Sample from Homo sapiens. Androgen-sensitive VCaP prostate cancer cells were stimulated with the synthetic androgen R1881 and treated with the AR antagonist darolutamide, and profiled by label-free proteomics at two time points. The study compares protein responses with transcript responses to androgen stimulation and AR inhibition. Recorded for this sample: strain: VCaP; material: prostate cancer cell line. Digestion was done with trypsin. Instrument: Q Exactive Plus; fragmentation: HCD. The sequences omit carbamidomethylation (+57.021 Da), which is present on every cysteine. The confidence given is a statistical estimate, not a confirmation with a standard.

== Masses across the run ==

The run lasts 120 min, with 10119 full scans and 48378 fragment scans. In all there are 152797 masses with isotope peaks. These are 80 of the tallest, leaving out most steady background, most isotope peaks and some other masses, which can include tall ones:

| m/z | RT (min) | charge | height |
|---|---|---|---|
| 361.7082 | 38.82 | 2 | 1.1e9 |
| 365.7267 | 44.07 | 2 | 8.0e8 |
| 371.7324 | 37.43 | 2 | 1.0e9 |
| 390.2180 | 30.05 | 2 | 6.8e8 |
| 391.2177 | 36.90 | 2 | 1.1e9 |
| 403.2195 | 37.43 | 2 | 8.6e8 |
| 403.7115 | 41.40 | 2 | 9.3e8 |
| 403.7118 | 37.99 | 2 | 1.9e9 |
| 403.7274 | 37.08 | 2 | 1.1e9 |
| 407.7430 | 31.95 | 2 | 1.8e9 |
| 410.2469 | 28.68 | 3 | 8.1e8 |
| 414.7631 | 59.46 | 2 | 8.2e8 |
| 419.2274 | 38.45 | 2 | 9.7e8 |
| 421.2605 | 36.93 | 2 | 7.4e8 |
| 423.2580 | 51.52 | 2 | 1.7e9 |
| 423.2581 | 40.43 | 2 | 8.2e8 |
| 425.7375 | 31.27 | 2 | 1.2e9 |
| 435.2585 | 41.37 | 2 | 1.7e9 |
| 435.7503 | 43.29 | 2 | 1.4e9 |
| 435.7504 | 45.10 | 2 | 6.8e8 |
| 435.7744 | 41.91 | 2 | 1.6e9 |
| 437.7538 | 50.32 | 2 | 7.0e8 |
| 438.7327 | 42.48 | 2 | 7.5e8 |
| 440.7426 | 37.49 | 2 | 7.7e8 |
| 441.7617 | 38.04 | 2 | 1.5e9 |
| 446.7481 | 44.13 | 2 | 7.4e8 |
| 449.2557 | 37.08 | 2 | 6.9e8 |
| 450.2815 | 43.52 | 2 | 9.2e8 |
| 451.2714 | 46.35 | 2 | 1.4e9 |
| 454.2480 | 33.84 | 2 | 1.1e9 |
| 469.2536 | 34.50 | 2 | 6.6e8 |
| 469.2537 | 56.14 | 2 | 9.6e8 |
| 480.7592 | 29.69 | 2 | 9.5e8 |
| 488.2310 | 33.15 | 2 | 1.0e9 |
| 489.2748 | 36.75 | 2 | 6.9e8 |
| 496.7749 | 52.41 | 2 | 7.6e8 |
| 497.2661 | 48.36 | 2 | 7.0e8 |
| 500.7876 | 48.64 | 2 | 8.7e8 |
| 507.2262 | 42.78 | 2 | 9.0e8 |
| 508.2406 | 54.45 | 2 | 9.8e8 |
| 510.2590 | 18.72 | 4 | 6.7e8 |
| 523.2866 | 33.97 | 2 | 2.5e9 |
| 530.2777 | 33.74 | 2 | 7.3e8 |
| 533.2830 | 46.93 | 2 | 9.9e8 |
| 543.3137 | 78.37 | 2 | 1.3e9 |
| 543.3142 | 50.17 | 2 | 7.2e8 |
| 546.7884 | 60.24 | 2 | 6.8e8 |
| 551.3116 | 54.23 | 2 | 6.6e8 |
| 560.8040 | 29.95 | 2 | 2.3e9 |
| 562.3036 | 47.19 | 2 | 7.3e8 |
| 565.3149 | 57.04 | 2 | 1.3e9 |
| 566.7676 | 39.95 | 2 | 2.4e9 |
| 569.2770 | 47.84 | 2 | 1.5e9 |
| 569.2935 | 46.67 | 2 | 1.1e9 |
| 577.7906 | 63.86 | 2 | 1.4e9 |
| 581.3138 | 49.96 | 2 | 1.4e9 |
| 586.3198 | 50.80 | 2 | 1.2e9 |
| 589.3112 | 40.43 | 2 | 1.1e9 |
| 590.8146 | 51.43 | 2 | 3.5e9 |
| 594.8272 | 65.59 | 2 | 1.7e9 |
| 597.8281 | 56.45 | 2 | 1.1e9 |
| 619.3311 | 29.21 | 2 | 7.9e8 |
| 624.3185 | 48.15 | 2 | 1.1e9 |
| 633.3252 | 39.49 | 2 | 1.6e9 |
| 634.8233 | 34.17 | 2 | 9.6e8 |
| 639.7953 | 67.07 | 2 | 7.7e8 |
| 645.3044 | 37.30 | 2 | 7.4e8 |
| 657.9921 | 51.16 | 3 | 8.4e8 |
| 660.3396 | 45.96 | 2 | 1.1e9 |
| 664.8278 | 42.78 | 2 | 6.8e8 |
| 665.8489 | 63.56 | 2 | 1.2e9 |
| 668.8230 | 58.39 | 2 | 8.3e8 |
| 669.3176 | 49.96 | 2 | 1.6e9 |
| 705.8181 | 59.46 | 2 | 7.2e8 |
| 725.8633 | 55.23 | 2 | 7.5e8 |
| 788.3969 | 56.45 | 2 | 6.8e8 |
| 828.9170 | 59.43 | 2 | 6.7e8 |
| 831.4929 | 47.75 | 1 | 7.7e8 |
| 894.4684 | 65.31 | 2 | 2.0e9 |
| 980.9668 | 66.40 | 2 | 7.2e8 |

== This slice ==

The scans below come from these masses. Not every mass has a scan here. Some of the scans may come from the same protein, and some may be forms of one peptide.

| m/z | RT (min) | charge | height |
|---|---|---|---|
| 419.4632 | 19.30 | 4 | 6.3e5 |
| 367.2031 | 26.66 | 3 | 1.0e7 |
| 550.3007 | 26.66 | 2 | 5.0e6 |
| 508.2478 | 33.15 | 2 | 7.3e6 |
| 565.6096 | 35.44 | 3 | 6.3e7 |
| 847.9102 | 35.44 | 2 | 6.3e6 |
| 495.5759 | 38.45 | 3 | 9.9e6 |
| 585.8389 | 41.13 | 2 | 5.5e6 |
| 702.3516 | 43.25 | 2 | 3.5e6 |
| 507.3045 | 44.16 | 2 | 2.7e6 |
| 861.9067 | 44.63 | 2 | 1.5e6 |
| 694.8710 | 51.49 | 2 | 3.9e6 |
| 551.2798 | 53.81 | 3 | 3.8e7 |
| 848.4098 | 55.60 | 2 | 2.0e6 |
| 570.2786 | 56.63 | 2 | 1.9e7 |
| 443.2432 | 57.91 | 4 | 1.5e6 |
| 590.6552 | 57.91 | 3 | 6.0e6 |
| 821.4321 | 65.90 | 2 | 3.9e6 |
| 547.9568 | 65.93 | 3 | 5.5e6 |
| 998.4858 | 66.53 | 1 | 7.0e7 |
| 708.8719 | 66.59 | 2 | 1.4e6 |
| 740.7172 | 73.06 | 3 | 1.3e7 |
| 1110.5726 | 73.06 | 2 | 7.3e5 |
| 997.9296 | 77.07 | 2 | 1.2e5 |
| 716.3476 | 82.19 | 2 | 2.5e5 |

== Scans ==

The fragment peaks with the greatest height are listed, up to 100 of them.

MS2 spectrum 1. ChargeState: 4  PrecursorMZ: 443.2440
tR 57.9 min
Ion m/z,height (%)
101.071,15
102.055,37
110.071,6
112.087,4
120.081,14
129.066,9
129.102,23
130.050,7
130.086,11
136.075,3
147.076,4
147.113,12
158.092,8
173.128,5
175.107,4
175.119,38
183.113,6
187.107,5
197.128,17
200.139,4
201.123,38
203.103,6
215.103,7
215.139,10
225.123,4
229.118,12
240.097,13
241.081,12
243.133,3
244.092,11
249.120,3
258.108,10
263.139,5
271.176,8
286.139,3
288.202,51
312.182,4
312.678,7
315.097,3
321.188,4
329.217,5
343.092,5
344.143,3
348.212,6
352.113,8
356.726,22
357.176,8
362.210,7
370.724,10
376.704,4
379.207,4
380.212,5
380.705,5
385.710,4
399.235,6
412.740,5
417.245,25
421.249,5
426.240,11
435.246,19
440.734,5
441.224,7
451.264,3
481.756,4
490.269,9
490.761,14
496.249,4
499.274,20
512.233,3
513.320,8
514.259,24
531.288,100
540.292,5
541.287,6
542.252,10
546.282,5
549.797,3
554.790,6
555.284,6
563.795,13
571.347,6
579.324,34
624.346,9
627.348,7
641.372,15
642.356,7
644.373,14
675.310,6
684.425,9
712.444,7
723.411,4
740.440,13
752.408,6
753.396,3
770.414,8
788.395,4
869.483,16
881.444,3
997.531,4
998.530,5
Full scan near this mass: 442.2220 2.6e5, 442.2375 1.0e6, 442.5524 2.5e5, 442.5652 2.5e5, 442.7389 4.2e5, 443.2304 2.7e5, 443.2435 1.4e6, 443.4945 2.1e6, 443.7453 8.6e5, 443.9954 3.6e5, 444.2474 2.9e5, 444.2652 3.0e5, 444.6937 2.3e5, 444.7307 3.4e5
Marked peaks: imm Q 101.07, imm E 102.06, imm R-NH3 112.09, y1-NH3 158.09, y1 175.12, internal LD-CO 201.12, internal EL-CO 215.14, internal EL-H2O 225.12, internal LD 229.12, internal EQ-H2O 240.10, internal EL 243.13, internal DQ 244.09, internal EQ 258.11, y2-NH3 271.18, y2 288.20, b5-H2O++ 312.18, b5-NH3++ 312.68, b5++ 321.19, internal LDQ 357.18, b6-NH3++ 362.21, b6++ 370.72, y3-H2O 399.24, y3 417.25, b7-H2O++ 426.24, b7++ 435.25, b8-H2O++ 490.27, b8-NH3++ 490.76, b8++ 499.27, y4-NH3 514.26, y4 531.29, b9-H2O++ 554.79, b9-NH3++ 555.28, b9++ 563.80, b5-NH3 624.35, y5-NH3 627.35, b5 641.37, y5 644.37, a6 712.44, b6-NH3 723.41, b6 740.44, b7 869.48
Best hit: KRLDQVEQELNELR
Reliability: high, 99%

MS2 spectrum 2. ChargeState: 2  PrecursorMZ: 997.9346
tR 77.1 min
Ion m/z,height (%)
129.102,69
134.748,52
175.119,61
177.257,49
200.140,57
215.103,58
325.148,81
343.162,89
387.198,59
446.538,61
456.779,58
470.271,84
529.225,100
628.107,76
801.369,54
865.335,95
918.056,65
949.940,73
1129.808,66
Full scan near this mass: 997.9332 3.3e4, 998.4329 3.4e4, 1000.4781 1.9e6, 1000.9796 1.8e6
Marked peaks: y1 175.12, b2 215.10, b3-H2O 325.15, b3 343.16, y3 387.20, b5 529.23
Best hit: (ac)-ATQADLMELDM(ox)AMEPDR
Reliability: very low, 20%
Could also be: (ac)-ATQADLM(ox)ELDMAMEPDR [very low, 15%]; (ac)-ATQADLMELDMAM(ox)EPDR [very low, 5%]; something unlisted [low, 60%]
Same sequence; the site is what is uncertain.

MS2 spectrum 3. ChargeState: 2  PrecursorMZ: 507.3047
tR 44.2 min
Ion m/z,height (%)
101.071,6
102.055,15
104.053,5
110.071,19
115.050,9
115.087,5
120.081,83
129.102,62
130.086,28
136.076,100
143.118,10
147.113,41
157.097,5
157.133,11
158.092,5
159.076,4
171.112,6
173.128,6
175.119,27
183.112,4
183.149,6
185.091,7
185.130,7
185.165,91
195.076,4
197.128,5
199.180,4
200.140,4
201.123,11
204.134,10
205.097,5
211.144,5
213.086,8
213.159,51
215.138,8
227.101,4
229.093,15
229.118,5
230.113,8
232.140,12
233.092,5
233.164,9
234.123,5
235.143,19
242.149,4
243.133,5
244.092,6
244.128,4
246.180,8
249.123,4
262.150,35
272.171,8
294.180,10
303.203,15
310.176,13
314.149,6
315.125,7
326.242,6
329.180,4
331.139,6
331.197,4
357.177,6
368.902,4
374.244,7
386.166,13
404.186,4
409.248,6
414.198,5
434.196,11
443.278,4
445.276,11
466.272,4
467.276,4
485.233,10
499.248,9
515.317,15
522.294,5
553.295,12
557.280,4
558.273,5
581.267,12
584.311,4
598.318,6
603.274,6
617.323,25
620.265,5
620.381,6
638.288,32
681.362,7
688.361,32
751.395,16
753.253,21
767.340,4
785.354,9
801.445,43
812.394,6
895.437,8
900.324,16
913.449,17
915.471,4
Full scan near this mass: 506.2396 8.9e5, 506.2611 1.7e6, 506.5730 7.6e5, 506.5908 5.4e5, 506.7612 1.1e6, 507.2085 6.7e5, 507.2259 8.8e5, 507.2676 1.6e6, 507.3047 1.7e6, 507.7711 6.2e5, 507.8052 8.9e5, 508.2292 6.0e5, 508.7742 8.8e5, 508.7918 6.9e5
Marked peaks: y1-H2O 129.10, y1-NH3 130.09, y1 147.11, a2 185.17, y2 204.13, b2 213.16, internal LAG 242.15, internal AGD 244.09, y3 303.20, b3 326.24, internal LAGD 357.18, y5 445.28, y7 617.32, y8 688.36, y9 801.45
Best hit: IVLAGDAAVGK
Reliability: high, 99%

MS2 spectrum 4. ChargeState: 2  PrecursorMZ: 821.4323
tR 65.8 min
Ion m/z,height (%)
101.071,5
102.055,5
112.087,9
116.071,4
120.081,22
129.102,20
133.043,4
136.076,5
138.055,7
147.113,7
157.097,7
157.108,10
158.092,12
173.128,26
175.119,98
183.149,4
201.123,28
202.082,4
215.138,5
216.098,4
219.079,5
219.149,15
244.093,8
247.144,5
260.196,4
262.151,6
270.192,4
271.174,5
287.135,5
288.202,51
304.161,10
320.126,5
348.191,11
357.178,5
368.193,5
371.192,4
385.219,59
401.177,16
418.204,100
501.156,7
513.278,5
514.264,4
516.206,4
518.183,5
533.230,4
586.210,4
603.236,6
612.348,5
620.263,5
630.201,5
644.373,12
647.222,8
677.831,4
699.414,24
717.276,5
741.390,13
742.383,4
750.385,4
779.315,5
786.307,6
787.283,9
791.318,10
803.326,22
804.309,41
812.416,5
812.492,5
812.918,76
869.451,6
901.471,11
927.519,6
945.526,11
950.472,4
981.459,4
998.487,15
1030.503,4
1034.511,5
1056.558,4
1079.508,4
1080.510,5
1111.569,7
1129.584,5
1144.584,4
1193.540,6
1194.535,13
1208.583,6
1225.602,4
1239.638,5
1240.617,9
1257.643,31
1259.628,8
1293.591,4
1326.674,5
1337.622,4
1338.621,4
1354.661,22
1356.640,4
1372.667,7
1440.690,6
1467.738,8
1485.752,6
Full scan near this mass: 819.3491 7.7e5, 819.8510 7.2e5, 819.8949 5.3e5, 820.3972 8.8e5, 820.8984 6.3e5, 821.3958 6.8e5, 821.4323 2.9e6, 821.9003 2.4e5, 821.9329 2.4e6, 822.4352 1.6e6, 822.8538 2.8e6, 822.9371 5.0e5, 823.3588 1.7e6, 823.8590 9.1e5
Relative to scan 1, the neutral mass is about 128.10 Da lighter. The peaks in common include scan 1's y1, y2 and y5. Moved by the same mass, divided by the ion's charge: that scan's b5 to 513.28 (b4 here), b6 to 612.35 (b5 here), b7 to 741.39 (b6 here), b7++ to 371.19 (b6++ here).
Marked peaks: imm Q 101.07, imm E 102.06, imm R-NH3 112.09, y1-H2O 157.11, y1-NH3 158.09, y1 175.12, internal DQ-CO 216.10, internal DQ 244.09, b2 270.19, y2-NH3 271.17, y2 288.20, internal LDQ 357.18, b3-NH3 368.19, b6++ 371.19, b3 385.22, b4 513.28, y4-NH3 514.26, b5 612.35, y5 644.37, b11++ 677.83, b6 741.39, prec-H2O++ 812.42, prec-NH3++ 812.92, b7 869.45, y7 901.47, b8-NH3 981.46, b8 998.49, y8 1030.50, b9 1111.57, y9 1129.58, b10-NH3 1208.58, b10 1225.60, y10-H2O 1239.64, y10-NH3 1240.62, y10 1257.64, b11-NH3 1337.62, b11-NH3 M+1 1338.62, b11 1354.66, y11 1372.67, b12 1467.74, y12 1485.75
Best hit: RLDQVEQELNELR
Reliability: high, 99%

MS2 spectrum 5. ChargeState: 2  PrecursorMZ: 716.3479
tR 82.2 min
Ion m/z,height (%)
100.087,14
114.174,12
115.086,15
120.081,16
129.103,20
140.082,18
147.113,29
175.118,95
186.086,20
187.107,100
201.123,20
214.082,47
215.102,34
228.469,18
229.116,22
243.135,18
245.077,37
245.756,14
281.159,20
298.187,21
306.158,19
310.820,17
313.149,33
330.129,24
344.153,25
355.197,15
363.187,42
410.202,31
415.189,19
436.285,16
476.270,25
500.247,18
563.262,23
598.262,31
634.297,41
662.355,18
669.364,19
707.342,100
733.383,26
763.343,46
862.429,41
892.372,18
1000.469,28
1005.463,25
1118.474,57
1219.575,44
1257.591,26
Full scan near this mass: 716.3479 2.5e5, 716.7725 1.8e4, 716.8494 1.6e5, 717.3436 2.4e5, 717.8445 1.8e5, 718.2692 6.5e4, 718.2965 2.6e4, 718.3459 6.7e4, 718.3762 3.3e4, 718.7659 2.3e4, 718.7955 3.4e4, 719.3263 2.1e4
Marked peaks: y1 175.12, b2-NH3 281.16, b2 298.19, internal EEA 330.13, y3-NH3 344.15, b3-NH3 410.20, y4-NH3 415.19, y5 563.26, y6 634.30, b5 669.36, prec-H2O++ 707.34, y7 763.34, y8 892.37, b8 1000.47, y9 1005.46, b11 1257.59
Best hit: (fo)-IRELEEAMAGER
Reliability: fairly high, 85%
Could also be: something unlisted [very low, 15%]

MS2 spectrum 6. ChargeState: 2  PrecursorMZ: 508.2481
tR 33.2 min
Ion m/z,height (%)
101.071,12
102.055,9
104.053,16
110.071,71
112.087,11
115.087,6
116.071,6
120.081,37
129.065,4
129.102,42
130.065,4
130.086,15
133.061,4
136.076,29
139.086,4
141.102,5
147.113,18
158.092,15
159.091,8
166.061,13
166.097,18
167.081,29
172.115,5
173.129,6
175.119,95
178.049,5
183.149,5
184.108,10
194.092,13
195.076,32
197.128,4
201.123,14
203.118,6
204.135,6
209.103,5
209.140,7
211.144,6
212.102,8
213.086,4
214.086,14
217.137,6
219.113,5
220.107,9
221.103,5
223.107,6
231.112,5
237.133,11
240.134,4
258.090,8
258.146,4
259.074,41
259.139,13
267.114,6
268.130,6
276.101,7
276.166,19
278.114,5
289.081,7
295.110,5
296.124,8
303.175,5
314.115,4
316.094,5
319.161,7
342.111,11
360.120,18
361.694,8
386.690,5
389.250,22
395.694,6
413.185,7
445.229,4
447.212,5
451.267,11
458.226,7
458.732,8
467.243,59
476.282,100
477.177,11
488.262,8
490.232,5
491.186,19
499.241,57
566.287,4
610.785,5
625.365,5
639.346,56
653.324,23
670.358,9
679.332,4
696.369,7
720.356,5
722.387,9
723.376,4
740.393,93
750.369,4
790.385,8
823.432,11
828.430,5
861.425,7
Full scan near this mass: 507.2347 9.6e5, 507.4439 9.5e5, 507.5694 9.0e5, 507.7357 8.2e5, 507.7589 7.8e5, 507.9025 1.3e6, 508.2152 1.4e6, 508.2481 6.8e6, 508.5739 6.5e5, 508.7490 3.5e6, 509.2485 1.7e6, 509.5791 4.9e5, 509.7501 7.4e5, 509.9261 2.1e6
Marked peaks: a1 101.07, imm M 104.05, imm R-NH3 112.09, imm Y 136.08, y1-NH3 158.09, internal SL-CO 173.13, y1 175.12, internal SL 201.12, b2-CH4SO 212.10, b2-H2O 258.09, b2-NH3 259.07, y2-NH3 259.14, b2 276.10, y2 276.17, b3-NH3 360.12, y6-H2O++ 361.69, y3 389.25, y4 476.28, prec-H2O++ 499.24, y5 639.35, y6-H2O 722.39, y6 740.39, y7-CH4SO 823.43
Best hit: QM(ox)TYSLTR
Reliability: high, 99%

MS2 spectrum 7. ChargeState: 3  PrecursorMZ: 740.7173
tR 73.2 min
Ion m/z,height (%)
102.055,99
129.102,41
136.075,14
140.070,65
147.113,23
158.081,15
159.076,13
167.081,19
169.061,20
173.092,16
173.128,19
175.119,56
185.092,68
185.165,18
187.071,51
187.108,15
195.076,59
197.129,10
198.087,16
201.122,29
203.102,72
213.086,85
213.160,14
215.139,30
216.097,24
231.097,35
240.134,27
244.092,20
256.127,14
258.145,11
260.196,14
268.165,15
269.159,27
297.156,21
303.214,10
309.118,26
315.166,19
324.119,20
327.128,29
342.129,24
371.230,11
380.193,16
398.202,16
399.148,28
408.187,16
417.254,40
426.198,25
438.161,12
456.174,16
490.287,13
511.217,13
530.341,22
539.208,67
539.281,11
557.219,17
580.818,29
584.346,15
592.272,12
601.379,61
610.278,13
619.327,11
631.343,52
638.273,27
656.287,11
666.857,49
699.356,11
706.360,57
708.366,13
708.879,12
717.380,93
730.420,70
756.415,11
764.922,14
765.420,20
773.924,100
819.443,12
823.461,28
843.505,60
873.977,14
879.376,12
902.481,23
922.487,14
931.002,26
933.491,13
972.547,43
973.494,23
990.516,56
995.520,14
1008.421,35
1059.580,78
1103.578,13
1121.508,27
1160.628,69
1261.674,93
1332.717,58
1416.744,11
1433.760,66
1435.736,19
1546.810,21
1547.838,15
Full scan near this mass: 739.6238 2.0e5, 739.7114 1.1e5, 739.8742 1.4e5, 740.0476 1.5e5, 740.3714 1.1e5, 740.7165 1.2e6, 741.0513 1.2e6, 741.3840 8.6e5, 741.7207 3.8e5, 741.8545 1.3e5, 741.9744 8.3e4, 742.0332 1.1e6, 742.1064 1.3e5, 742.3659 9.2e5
Marked peaks: a1 102.06, internal GT 159.08, internal EG-H2O 169.06, internal TA 173.09, internal TV-CO 173.13, y1 175.12, internal VL-CO 185.17, internal EG 187.07, internal LT-H2O 197.13, internal GGT-H2O 198.09, internal TV 201.12, a2 203.10, b2-H2O 213.09, internal VL 213.16, internal LT 215.14, internal GGT 216.10, b2 231.10, internal GTV-H2O 240.13, internal EGG 244.09, internal GTV 258.15, y2 303.21, internal GGTV 315.17, b3-H2O 342.13, internal GTVL 371.23, b4-H2O 399.15, y3 417.25, b5-H2O 456.17, y4 530.34, b6-H2O 557.22, y10++ 580.82, y5-NH3 584.35, y5 601.38, y11++ 631.34, b7-H2O 656.29, y12++ 666.86, y13-NH3++ 708.88, y13++ 717.38, y6 730.42, y14-H2O++ 764.92, y14-NH3++ 765.42, y14++ 773.92, y15++ 823.46, y7 843.51, y16++ 873.98, y18-NH3++ 922.49, y18++ 931.00, y8 972.55, y19++ 995.52, y9 1059.58, y10 1160.63, y11 1261.67, y12 1332.72, y13-NH3 1416.74, y13 1433.76
Best hit: ETEGGTVLTATTSELEAINKR
Reliability: high, 99%

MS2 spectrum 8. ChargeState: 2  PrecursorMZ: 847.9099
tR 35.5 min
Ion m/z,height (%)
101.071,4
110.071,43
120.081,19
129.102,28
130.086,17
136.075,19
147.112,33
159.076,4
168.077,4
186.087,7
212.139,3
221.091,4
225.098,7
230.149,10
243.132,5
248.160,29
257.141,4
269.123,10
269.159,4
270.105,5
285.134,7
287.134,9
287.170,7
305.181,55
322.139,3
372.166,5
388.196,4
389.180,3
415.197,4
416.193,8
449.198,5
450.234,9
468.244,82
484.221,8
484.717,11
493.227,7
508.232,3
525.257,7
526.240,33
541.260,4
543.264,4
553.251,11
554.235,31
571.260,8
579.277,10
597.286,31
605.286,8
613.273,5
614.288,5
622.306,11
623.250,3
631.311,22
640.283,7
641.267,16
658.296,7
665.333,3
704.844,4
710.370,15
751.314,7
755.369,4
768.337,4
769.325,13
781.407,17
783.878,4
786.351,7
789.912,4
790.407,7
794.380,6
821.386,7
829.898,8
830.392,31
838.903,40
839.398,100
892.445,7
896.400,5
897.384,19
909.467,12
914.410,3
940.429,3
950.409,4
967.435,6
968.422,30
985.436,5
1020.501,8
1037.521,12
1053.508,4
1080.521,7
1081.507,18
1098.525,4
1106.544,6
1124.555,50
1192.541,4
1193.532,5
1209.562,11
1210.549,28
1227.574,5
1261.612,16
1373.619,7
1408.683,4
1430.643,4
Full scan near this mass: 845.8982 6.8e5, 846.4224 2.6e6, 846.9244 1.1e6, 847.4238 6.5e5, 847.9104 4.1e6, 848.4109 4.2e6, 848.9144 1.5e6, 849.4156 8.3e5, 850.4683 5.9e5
Marked peaks: a1 101.07, imm H 110.07, imm F 120.08, y1-H2O 129.10, y1-NH3 130.09, imm Y 136.08, y1 147.11, internal GT 159.08, b2-H2O 168.08, b2 186.09, internal YG 221.09, internal HS 225.10, y2-H2O 230.15, internal LE 243.13, y2 248.16, internal FH-CO 257.14, b3-H2O 269.12, b3-NH3 270.11, internal FH 285.13, b3 287.13, y3-H2O 287.17, y3 305.18, internal YGT 322.14, internal FHS 372.17, b4-H2O 416.19, b8-NH3++ 449.20, y4-H2O 450.23, y4 468.24, b9-H2O++ 484.22, b9-NH3++ 484.72, b9++ 493.23, b10-NH3++ 541.26, a5 543.26, b5-H2O 553.25, b5-NH3 554.24, b5 571.26, y5-H2O 579.28, y5 597.29, b11-H2O++ 605.29, b11++ 614.29, y11-H2O++ 622.31, y11++ 631.31, b6-H2O 640.28, b6-NH3 641.27, b6 658.30, y12++ 704.84, y6 710.37, y13++ 755.37, b7-H2O 768.34, b7-NH3 769.33, y7 781.41, y14++ 783.88, b7 786.35, prec-H2O++ 838.90, prec-NH3++ 839.40, y8-NH3 892.45, b8-H2O 896.40, b8-NH3 897.38, y8 909.47, b8 914.41, b9-H2O 967.44, b9-NH3 968.42, y9-NH3 1020.50, y9 1037.52, b10-H2O 1080.52, b10-NH3 1081.51, b10 1098.53, y10-H2O 1106.54, y10 1124.56, b11-H2O 1209.56, b11-NH3 1210.55, b11 1227.57, y11 1261.61, b12-NH3 1373.62, y12 1408.68
Best hit: QGTFHSQQALEYGTK
Reliability: high, 99%

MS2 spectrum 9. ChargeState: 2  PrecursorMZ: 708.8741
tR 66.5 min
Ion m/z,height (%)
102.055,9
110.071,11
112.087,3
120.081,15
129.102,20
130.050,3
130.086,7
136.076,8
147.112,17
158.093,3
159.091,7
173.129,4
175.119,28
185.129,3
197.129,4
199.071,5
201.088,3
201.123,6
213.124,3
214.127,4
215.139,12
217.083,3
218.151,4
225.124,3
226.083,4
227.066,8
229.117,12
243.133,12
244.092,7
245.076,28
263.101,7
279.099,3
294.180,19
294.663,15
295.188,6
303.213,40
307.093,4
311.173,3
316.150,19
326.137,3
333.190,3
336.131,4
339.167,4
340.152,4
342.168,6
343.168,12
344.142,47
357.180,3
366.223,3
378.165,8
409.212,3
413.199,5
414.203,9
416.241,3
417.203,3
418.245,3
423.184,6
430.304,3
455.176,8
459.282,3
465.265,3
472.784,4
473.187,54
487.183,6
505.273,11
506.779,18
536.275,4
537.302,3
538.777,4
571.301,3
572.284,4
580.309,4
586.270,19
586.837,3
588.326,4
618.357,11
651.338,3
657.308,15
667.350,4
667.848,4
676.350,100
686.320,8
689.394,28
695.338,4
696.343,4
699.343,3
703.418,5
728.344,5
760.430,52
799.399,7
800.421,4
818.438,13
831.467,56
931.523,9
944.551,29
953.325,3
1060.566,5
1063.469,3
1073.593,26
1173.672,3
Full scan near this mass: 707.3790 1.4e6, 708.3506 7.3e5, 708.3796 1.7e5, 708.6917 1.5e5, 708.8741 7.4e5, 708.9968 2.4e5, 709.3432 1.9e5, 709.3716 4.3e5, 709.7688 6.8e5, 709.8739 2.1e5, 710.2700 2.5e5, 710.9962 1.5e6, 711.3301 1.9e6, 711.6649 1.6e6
Marked peaks: imm E 102.06, imm R-NH3 112.09, y1-NH3 158.09, internal LS-CO 173.13, y1 175.12, internal LA 185.13, internal LS 201.12, internal EL-CO 215.14, a2 217.08, internal EL-H2O 225.12, b2-H2O 227.07, internal EV 229.12, internal EL 243.13, b2 245.08, y2 303.21, a3 316.15, b3-H2O 326.14, b3 344.14, y8++ 416.24, y3 418.25, b4-H2O 455.18, y9++ 472.78, b4 473.19, y4 505.27, y10++ 537.30, b5 586.27, y11++ 586.84, y5 618.36, b6 657.31, y6 689.39, b7 728.34, y7 760.43, y8 831.47, y9 944.55, y10 1073.59
Best hit: (fo)-SEVELAAALSDKR
Reliability: fairly high, 90%

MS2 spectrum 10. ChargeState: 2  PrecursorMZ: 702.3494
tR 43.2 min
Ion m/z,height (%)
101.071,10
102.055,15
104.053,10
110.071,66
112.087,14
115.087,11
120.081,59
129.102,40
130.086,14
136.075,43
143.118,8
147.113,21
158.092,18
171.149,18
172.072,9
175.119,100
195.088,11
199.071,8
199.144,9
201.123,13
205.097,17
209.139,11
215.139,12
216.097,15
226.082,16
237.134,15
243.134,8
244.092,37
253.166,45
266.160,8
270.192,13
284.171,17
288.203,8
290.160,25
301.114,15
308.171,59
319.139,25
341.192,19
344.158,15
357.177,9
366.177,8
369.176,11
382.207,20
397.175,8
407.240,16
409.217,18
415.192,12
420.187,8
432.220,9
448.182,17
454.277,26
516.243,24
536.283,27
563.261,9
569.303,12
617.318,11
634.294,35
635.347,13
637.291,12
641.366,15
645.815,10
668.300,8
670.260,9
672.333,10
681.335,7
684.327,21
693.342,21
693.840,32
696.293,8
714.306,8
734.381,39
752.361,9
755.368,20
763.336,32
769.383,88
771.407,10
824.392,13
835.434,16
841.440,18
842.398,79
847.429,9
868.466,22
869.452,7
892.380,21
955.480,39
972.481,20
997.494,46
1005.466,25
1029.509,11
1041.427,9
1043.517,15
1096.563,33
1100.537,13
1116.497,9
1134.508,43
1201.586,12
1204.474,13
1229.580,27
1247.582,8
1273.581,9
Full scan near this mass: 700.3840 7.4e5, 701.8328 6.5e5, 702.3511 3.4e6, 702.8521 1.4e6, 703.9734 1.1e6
Compared with scan 5, this peptide measures about 28.00 Da lighter. Shared peaks include that scan's y1, y5, y6, y7, y8 and y9. Shifted by that mass: scan 5's b2 to 270.19, b5 to 641.37, b8 to 972.48, b11 to 1229.58.
Marked peaks: imm E 102.06, imm M 104.05, imm R-NH3 112.09, y1-NH3 158.09, y1 175.12, b2-NH3 253.17, b2 270.19, y3-NH3 344.16, b3-NH3 382.21, y4-NH3 415.19, y4 432.22, y5 563.26, y6 634.29, y11-NH3++ 637.29, b5 641.37, prec-H2O++ 693.34, prec-NH3++ 693.84, y7 763.34, b7 841.44, y8 892.38, b8 972.48, y9 1005.47, b9 1043.52, b10 1100.54, y10-H2O 1116.50, y10 1134.51, a11 1201.59, b11 1229.58, y11-NH3 1273.58
Best hit: IRELEEAMAGER
Reliability: high, 99%

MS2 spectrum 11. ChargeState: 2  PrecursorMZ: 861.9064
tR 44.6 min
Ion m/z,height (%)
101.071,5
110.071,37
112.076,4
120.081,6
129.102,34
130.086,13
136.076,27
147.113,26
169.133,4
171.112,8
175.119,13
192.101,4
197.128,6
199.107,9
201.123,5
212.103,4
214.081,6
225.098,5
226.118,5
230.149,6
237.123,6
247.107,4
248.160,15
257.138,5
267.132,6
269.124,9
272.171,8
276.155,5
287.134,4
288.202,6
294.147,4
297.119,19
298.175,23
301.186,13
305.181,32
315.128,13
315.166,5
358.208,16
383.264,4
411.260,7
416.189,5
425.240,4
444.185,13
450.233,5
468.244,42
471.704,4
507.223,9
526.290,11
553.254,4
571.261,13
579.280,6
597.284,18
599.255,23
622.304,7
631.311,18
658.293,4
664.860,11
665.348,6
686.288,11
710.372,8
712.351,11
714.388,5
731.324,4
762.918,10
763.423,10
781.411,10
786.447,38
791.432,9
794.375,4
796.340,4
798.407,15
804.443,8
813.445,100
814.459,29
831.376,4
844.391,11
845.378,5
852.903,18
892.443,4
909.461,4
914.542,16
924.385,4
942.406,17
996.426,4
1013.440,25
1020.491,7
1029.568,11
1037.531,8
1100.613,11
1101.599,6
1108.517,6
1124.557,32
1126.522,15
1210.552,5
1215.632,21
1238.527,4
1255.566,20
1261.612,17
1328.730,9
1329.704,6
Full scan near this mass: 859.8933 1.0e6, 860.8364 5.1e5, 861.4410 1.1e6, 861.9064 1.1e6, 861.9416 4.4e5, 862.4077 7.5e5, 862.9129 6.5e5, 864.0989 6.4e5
Compared with scan 8, the neutral mass is about 27.99 Da heavier. The peaks in common include scan 8's y5, y6, y7, y8, y9, y10, y11 and y11++. Moved by the same mass: that scan's b2 to 214.08, b3 to 315.13, b5 to 599.26, b6 to 686.29, b8 to 942.41.
Marked peaks: imm Q 101.07, imm H 110.07, imm F 120.08, y1-H2O 129.10, y1-NH3 130.09, imm Y 136.08, y1 147.11, b2 214.08, internal HS 225.10, y2-H2O 230.15, y2 248.16, a3 287.13, b3-H2O 297.12, y3 305.18, b3 315.13, b4-H2O 444.19, y4-H2O 450.23, y4 468.24, b8++ 471.70, b9++ 507.22, a5 571.26, y5-H2O 579.28, y5 597.28, b5 599.26, y11-H2O++ 622.30, y11++ 631.31, a6 658.29, b6 686.29, y6 710.37, y7 781.41, b7-H2O 796.34, prec-H2O++ 852.90, y8-NH3 892.44, y8 909.46, b8-H2O 924.39, b8 942.41, b9-NH3 996.43, b9 1013.44, y9-NH3 1020.49, y9 1037.53, b10-H2O 1108.52, y10 1124.56, b10 1126.52, b11-NH3 1238.53, b11 1255.57, y11 1261.61
Best hit: (fo)-QGTFHSQQALEYGTK
Reliability: fairly high, 90%

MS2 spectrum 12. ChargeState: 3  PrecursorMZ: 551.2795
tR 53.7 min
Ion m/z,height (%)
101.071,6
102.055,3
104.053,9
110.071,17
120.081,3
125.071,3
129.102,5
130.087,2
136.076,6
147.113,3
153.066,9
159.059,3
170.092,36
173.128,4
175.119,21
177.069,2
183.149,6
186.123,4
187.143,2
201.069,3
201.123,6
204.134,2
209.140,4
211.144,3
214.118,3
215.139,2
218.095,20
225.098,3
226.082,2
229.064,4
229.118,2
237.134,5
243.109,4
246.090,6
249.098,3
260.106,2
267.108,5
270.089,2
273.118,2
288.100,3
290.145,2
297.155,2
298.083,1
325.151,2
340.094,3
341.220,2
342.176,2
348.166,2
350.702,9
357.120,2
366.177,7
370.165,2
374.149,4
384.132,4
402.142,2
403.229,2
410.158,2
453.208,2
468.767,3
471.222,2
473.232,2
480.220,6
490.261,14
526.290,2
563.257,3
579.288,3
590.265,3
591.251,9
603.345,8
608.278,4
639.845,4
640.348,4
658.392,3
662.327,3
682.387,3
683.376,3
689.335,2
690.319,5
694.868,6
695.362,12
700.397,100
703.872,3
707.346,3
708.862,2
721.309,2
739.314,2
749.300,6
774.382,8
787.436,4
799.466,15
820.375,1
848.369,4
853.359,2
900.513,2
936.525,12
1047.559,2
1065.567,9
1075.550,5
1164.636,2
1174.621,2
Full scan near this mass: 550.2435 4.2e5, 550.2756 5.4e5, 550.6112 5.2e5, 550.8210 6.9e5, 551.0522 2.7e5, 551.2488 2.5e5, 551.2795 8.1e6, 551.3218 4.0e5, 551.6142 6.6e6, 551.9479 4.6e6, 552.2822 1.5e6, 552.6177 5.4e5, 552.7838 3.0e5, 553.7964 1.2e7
Marked peaks: imm Q 101.07, imm E 102.06, imm M 104.05, imm H 110.07, internal LS-CO 173.13, y1 175.12, internal PL-CO 183.15, internal NV-CO 186.12, internal LS 201.12, internal HV-CO 209.14, internal PL 211.14, internal NV 214.12, a2 218.10, b2-NH3 229.06, internal VE 229.12, internal HV 237.13, internal QN 243.11, b2 246.09, internal EH-H2O 249.10, internal MQ 260.11, internal EH 267.11, y2-NH3 273.12, y2 290.15, internal QNV 342.18, internal VEH-H2O 348.17, y6++ 350.70, b3-NH3 357.12, internal VEH 366.18, b3 374.15, y3 403.23, y8++ 468.77, internal QNVE 471.22, y4-NH3 473.23, internal NVEH 480.22, y4 490.26, internal PLSLD 526.29, y5 603.35, y11++ 639.85, y11++ M+1 640.35, y6-H2O 682.39, y6-NH3 683.38, y12-H2O++ 694.87, y12-NH3++ 695.36, y6 700.40, y12++ 703.87, y7 799.47, b7 853.36, y8 936.53, y9-H2O 1047.56, y9 1065.57, y10 1164.64
Best hit: NMQNVEHVPLSLDR
Reliability: high, 99%

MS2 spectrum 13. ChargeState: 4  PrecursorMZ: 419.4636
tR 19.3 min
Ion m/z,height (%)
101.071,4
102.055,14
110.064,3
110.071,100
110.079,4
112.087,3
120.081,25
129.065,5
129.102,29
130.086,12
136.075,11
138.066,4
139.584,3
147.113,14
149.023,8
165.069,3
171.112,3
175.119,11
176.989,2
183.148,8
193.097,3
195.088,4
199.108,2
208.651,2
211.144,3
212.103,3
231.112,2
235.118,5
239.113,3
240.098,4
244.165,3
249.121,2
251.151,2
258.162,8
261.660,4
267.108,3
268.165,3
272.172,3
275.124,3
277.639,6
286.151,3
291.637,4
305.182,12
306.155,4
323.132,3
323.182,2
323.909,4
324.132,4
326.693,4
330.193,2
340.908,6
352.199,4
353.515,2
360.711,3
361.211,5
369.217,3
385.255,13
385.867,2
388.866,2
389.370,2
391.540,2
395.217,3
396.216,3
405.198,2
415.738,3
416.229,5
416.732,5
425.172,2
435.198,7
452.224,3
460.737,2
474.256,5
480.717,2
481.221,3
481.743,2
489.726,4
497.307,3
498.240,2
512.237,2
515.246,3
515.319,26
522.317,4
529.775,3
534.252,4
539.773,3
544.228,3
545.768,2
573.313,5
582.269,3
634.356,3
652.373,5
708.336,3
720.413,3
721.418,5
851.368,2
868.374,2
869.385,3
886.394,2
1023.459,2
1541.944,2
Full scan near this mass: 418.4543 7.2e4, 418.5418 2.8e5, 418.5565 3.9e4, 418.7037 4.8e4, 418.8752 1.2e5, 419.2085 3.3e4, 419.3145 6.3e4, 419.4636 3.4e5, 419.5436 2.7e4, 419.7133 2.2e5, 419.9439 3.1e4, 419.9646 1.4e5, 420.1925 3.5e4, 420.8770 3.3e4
Marked peaks: imm E 102.06, imm H 110.07, imm F 120.08, y1-H2O 129.10, y1-NH3 130.09, y1 147.11, internal LG 171.11, internal PL-CO 183.15, internal GH 195.09, internal PL 211.14, internal HP 235.12, internal TH 239.11, y5++ 258.16, internal HE 267.11, internal PLG 268.17, internal HH 275.12, b5-NH3++ 291.64, y3 305.18, b3-NH3 306.16, b3 323.18, internal GHE 324.13, y6++ 326.69, y7++ 395.22, b4-NH3 435.20, b4 452.22, y9++ 474.26, y5-H2O 497.31, b9++ 512.24, y5 515.32, y10-H2O++ 529.78, b5-NH3 582.27, y6-H2O 634.36, y6 652.37, b8-NH3 869.39, b8 886.39, b9 1023.46
Best hit: KGHEFEGTHHPLGTK
Reliability: high, 99%

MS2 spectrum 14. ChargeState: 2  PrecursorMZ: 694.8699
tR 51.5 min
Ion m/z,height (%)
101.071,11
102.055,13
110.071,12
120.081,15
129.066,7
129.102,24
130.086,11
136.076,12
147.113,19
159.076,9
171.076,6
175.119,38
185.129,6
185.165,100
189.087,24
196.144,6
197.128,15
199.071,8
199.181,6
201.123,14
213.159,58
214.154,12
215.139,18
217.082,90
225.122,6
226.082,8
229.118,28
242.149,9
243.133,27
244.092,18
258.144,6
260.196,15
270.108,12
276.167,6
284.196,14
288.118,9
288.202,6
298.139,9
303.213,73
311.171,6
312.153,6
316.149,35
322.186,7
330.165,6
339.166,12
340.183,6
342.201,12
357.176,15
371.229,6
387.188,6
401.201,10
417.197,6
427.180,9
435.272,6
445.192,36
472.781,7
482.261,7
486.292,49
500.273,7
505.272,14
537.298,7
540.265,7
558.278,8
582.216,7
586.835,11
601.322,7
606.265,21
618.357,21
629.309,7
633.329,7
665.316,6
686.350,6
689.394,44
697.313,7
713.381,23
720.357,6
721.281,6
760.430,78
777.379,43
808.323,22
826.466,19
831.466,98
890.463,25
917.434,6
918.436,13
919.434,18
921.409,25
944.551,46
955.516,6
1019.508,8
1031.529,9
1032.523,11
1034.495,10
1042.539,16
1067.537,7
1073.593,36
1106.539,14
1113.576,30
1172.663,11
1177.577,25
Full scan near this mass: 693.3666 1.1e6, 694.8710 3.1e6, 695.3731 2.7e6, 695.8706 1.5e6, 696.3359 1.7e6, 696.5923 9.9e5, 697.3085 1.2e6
Compared with scan 9, this peptide measures about 28.01 Da lighter. The peaks in common include that scan's y6, y7, y8, y9, y9++, y10, y10++ and y11++. Shifted by that mass: that scan's b6 to 629.31.
Marked peaks: imm E 102.06, y1 175.12, internal LA 185.13, a2 189.09, b2-H2O 199.07, internal LS 201.12, internal EL-CO 215.14, b2 217.08, internal EL-H2O 225.12, internal EV 229.12, internal EL 243.13, b3-H2O 298.14, y2 303.21, b3 316.15, internal VEL 342.20, internal ALSD 387.19, a4 417.20, b4-H2O 427.18, b4 445.19, y9++ 472.78, y4 505.27, y10++ 537.30, b5-H2O 540.27, b5 558.28, y11++ 586.84, a6 601.32, y5 618.36, b6 629.31, y6 689.39, y7 760.43, y8 831.47, y9 944.55, y10 1073.59, y11 1172.66
Best hit: SEVELAAALSDKR
Reliability: high, 99%

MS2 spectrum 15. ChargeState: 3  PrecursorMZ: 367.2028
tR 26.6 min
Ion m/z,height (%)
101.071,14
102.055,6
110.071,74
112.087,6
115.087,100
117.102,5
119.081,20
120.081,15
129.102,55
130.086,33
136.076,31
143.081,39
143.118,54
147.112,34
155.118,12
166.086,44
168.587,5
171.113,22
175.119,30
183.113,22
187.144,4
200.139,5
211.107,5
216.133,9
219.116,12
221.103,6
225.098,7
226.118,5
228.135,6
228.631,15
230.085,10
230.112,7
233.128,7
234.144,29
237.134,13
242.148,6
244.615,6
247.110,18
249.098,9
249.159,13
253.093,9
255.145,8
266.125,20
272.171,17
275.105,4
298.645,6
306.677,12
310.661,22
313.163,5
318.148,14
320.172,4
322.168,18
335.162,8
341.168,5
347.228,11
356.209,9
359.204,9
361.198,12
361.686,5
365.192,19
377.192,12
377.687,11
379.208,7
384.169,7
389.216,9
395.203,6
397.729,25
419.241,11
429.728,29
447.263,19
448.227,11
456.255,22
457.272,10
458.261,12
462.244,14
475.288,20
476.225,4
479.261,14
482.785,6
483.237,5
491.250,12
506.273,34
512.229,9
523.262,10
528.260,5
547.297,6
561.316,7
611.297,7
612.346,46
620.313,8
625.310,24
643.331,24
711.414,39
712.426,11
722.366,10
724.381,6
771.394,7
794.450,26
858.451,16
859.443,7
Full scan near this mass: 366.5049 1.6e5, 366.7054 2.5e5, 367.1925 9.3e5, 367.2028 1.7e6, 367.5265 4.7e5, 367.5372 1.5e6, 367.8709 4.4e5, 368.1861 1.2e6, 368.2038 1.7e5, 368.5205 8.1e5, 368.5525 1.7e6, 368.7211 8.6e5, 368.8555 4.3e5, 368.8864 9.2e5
Marked peaks: imm Q 101.07, imm H 110.07, a2 115.09, y1-H2O 129.10, y1-NH3 130.09, b2 143.08, y1 147.11, y2-H2O 216.13, y2 234.14, b3 242.15, y5++ 306.68, b6++ 313.16, internal AVM(ox) 318.15, y3 347.23, y6++ 356.21, prec-H2O+++ 361.20, internal VHQ 365.19, b7++ 377.19, internal HQL 379.21, internal M(ox)VH 384.17, y7-CH4SO++ 397.73, y7++ 429.73, y8-CH4SO++ 447.26, y4-H2O 457.27, y4-NH3 458.26, y4 475.29, y8++ 479.26, internal VM(ox)VH 483.24, y9-NH3++ 506.27, internal M(ox)VHQ 512.23, b6-CH4SO 561.32, y5 612.35, b6 625.31, y6 711.41, y7-CH4SO 794.45, y7 858.45
Best hit: AAVM(ox)VHQLSK
Reliability: high, 99%

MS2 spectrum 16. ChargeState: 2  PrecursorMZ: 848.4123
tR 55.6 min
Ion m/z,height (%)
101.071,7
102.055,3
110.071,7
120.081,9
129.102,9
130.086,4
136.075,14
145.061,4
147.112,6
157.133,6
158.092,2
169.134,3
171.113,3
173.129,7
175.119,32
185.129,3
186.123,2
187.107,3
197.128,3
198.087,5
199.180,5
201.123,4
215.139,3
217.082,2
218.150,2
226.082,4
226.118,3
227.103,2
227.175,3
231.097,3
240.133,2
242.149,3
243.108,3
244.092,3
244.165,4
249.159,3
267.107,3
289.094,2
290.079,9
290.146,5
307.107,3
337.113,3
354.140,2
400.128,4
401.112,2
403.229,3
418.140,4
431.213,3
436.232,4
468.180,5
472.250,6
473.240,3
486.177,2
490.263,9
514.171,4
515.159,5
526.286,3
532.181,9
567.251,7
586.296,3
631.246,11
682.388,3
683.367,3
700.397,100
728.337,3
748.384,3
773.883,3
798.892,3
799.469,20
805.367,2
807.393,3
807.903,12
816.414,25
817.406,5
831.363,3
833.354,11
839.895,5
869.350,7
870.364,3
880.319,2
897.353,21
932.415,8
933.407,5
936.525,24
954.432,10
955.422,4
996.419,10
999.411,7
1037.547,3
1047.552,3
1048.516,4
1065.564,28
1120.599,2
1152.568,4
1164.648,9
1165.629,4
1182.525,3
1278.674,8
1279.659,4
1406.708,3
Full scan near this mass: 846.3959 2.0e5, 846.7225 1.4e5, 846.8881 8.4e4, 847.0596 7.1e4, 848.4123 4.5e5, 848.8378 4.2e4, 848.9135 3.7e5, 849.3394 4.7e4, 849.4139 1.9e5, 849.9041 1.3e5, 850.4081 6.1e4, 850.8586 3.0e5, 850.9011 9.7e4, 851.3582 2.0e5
Compared with scan 12, the neutral mass is about 43.99 Da heavier. Shared peaks include that scan's y2, y3, y4, y6, y7, y8, y9 and y10. Shifted by that mass: that scan's b2 to 290.08, b3 to 418.14, b7 to 897.35.
Marked peaks: imm Q 101.07, imm E 102.06, imm H 110.07, y1-NH3 158.09, internal VP-CO 169.13, internal LS-CO 173.13, y1 175.12, internal VP 197.13, internal LS 201.12, b2-CH4SO 226.08, internal QN 243.11, internal EH 267.11, b2 290.08, y2 290.15, b3-CH4SO 354.14, b3-H2O 400.13, b3-NH3 401.11, y3 403.23, b3 418.14, b4-CH4SO 468.18, y4-H2O 472.25, y4-NH3 473.24, y4 490.26, b4-H2O 514.17, b4-NH3 515.16, internal PLSLD 526.29, b4 532.18, b5-CH4SO 567.25, b5 631.25, y6-H2O 682.39, y6-NH3 683.37, y6 700.40, y7 799.47, prec-CH4SO++ 816.41, b7-CH4SO 833.35, prec-NH3++ 839.90, a7 869.35, b7-NH3 880.32, b7 897.35, b8-CH4SO 932.42, y8 936.53, b8 996.42, y9-H2O 1047.55, y9 1065.56, y10 1164.65, y11 1278.67
Best hit: (fo)-NM(ox)QNVEHVPLSLDR
Reliability: fairly high, 90%

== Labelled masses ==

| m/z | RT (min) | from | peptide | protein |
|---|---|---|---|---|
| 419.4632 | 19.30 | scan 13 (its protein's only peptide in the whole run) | KGHEFEGTHHPLGTK | SASH1 (rests on one peptide) |
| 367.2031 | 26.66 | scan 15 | AAVM(ox)VHQLSK | CTNNB1 |
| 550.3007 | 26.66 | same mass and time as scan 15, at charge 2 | AAVM(ox)VHQLSK | CTNNB1 |
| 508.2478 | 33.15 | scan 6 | QM(ox)TYSLTR | SLC25A10 |
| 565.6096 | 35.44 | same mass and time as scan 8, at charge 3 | QGTFHSQQALEYGTK | SUCLG1 |
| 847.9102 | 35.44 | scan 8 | QGTFHSQQALEYGTK | SUCLG1 |
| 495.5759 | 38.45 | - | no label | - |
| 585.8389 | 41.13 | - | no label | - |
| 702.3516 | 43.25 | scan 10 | IRELEEAMAGER | LMNB2 |
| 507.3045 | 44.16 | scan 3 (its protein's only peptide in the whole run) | IVLAGDAAVGK | RASEF (rests on one peptide) |
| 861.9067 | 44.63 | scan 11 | (fo)-QGTFHSQQALEYGTK | SUCLG1 |
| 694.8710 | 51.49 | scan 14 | SEVELAAALSDKR | LMNB2 |
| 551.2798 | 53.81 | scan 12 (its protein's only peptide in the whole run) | NMQNVEHVPLSLDR | PSMB1 (rests on one peptide) |
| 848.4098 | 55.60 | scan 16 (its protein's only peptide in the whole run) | (fo)-NM(ox)QNVEHVPLSLDR | PSMB1 (rests on one peptide) |
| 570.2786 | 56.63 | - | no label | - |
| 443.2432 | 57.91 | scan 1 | KRLDQVEQELNELR | SMC3 |
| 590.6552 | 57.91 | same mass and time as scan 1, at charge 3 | KRLDQVEQELNELR | SMC3 |
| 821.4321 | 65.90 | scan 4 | RLDQVEQELNELR | SMC3 |
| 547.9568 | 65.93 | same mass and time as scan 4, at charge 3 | RLDQVEQELNELR | SMC3 |
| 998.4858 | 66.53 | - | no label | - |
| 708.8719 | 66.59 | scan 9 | (fo)-SEVELAAALSDKR | LMNB2 |
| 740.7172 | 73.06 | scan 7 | ETEGGTVLTATTSELEAINKR | SMC3 |
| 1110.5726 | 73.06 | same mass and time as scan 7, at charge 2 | ETEGGTVLTATTSELEAINKR | SMC3 |
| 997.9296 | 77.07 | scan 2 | (ac)-ATQADLMELDM(ox)AMEPDR (only a guess) | CTNNB1, if the peptide is right |
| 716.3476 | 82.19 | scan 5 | (fo)-IRELEEAMAGER | LMNB2 |

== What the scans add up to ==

- Scans 1, 4 and 7: 3 peptides of Structural maintenance of chromosomes protein 3 (SMC3, Q9UQE7). These scans cover residues 838-872 of its 1217 residues.
- Scans 5, 9, 10 and 14: 2 peptides of Lamin-B2 (LMNB2, Q03252). These scans cover residues 159-171 and 335-346 of its 620 residues.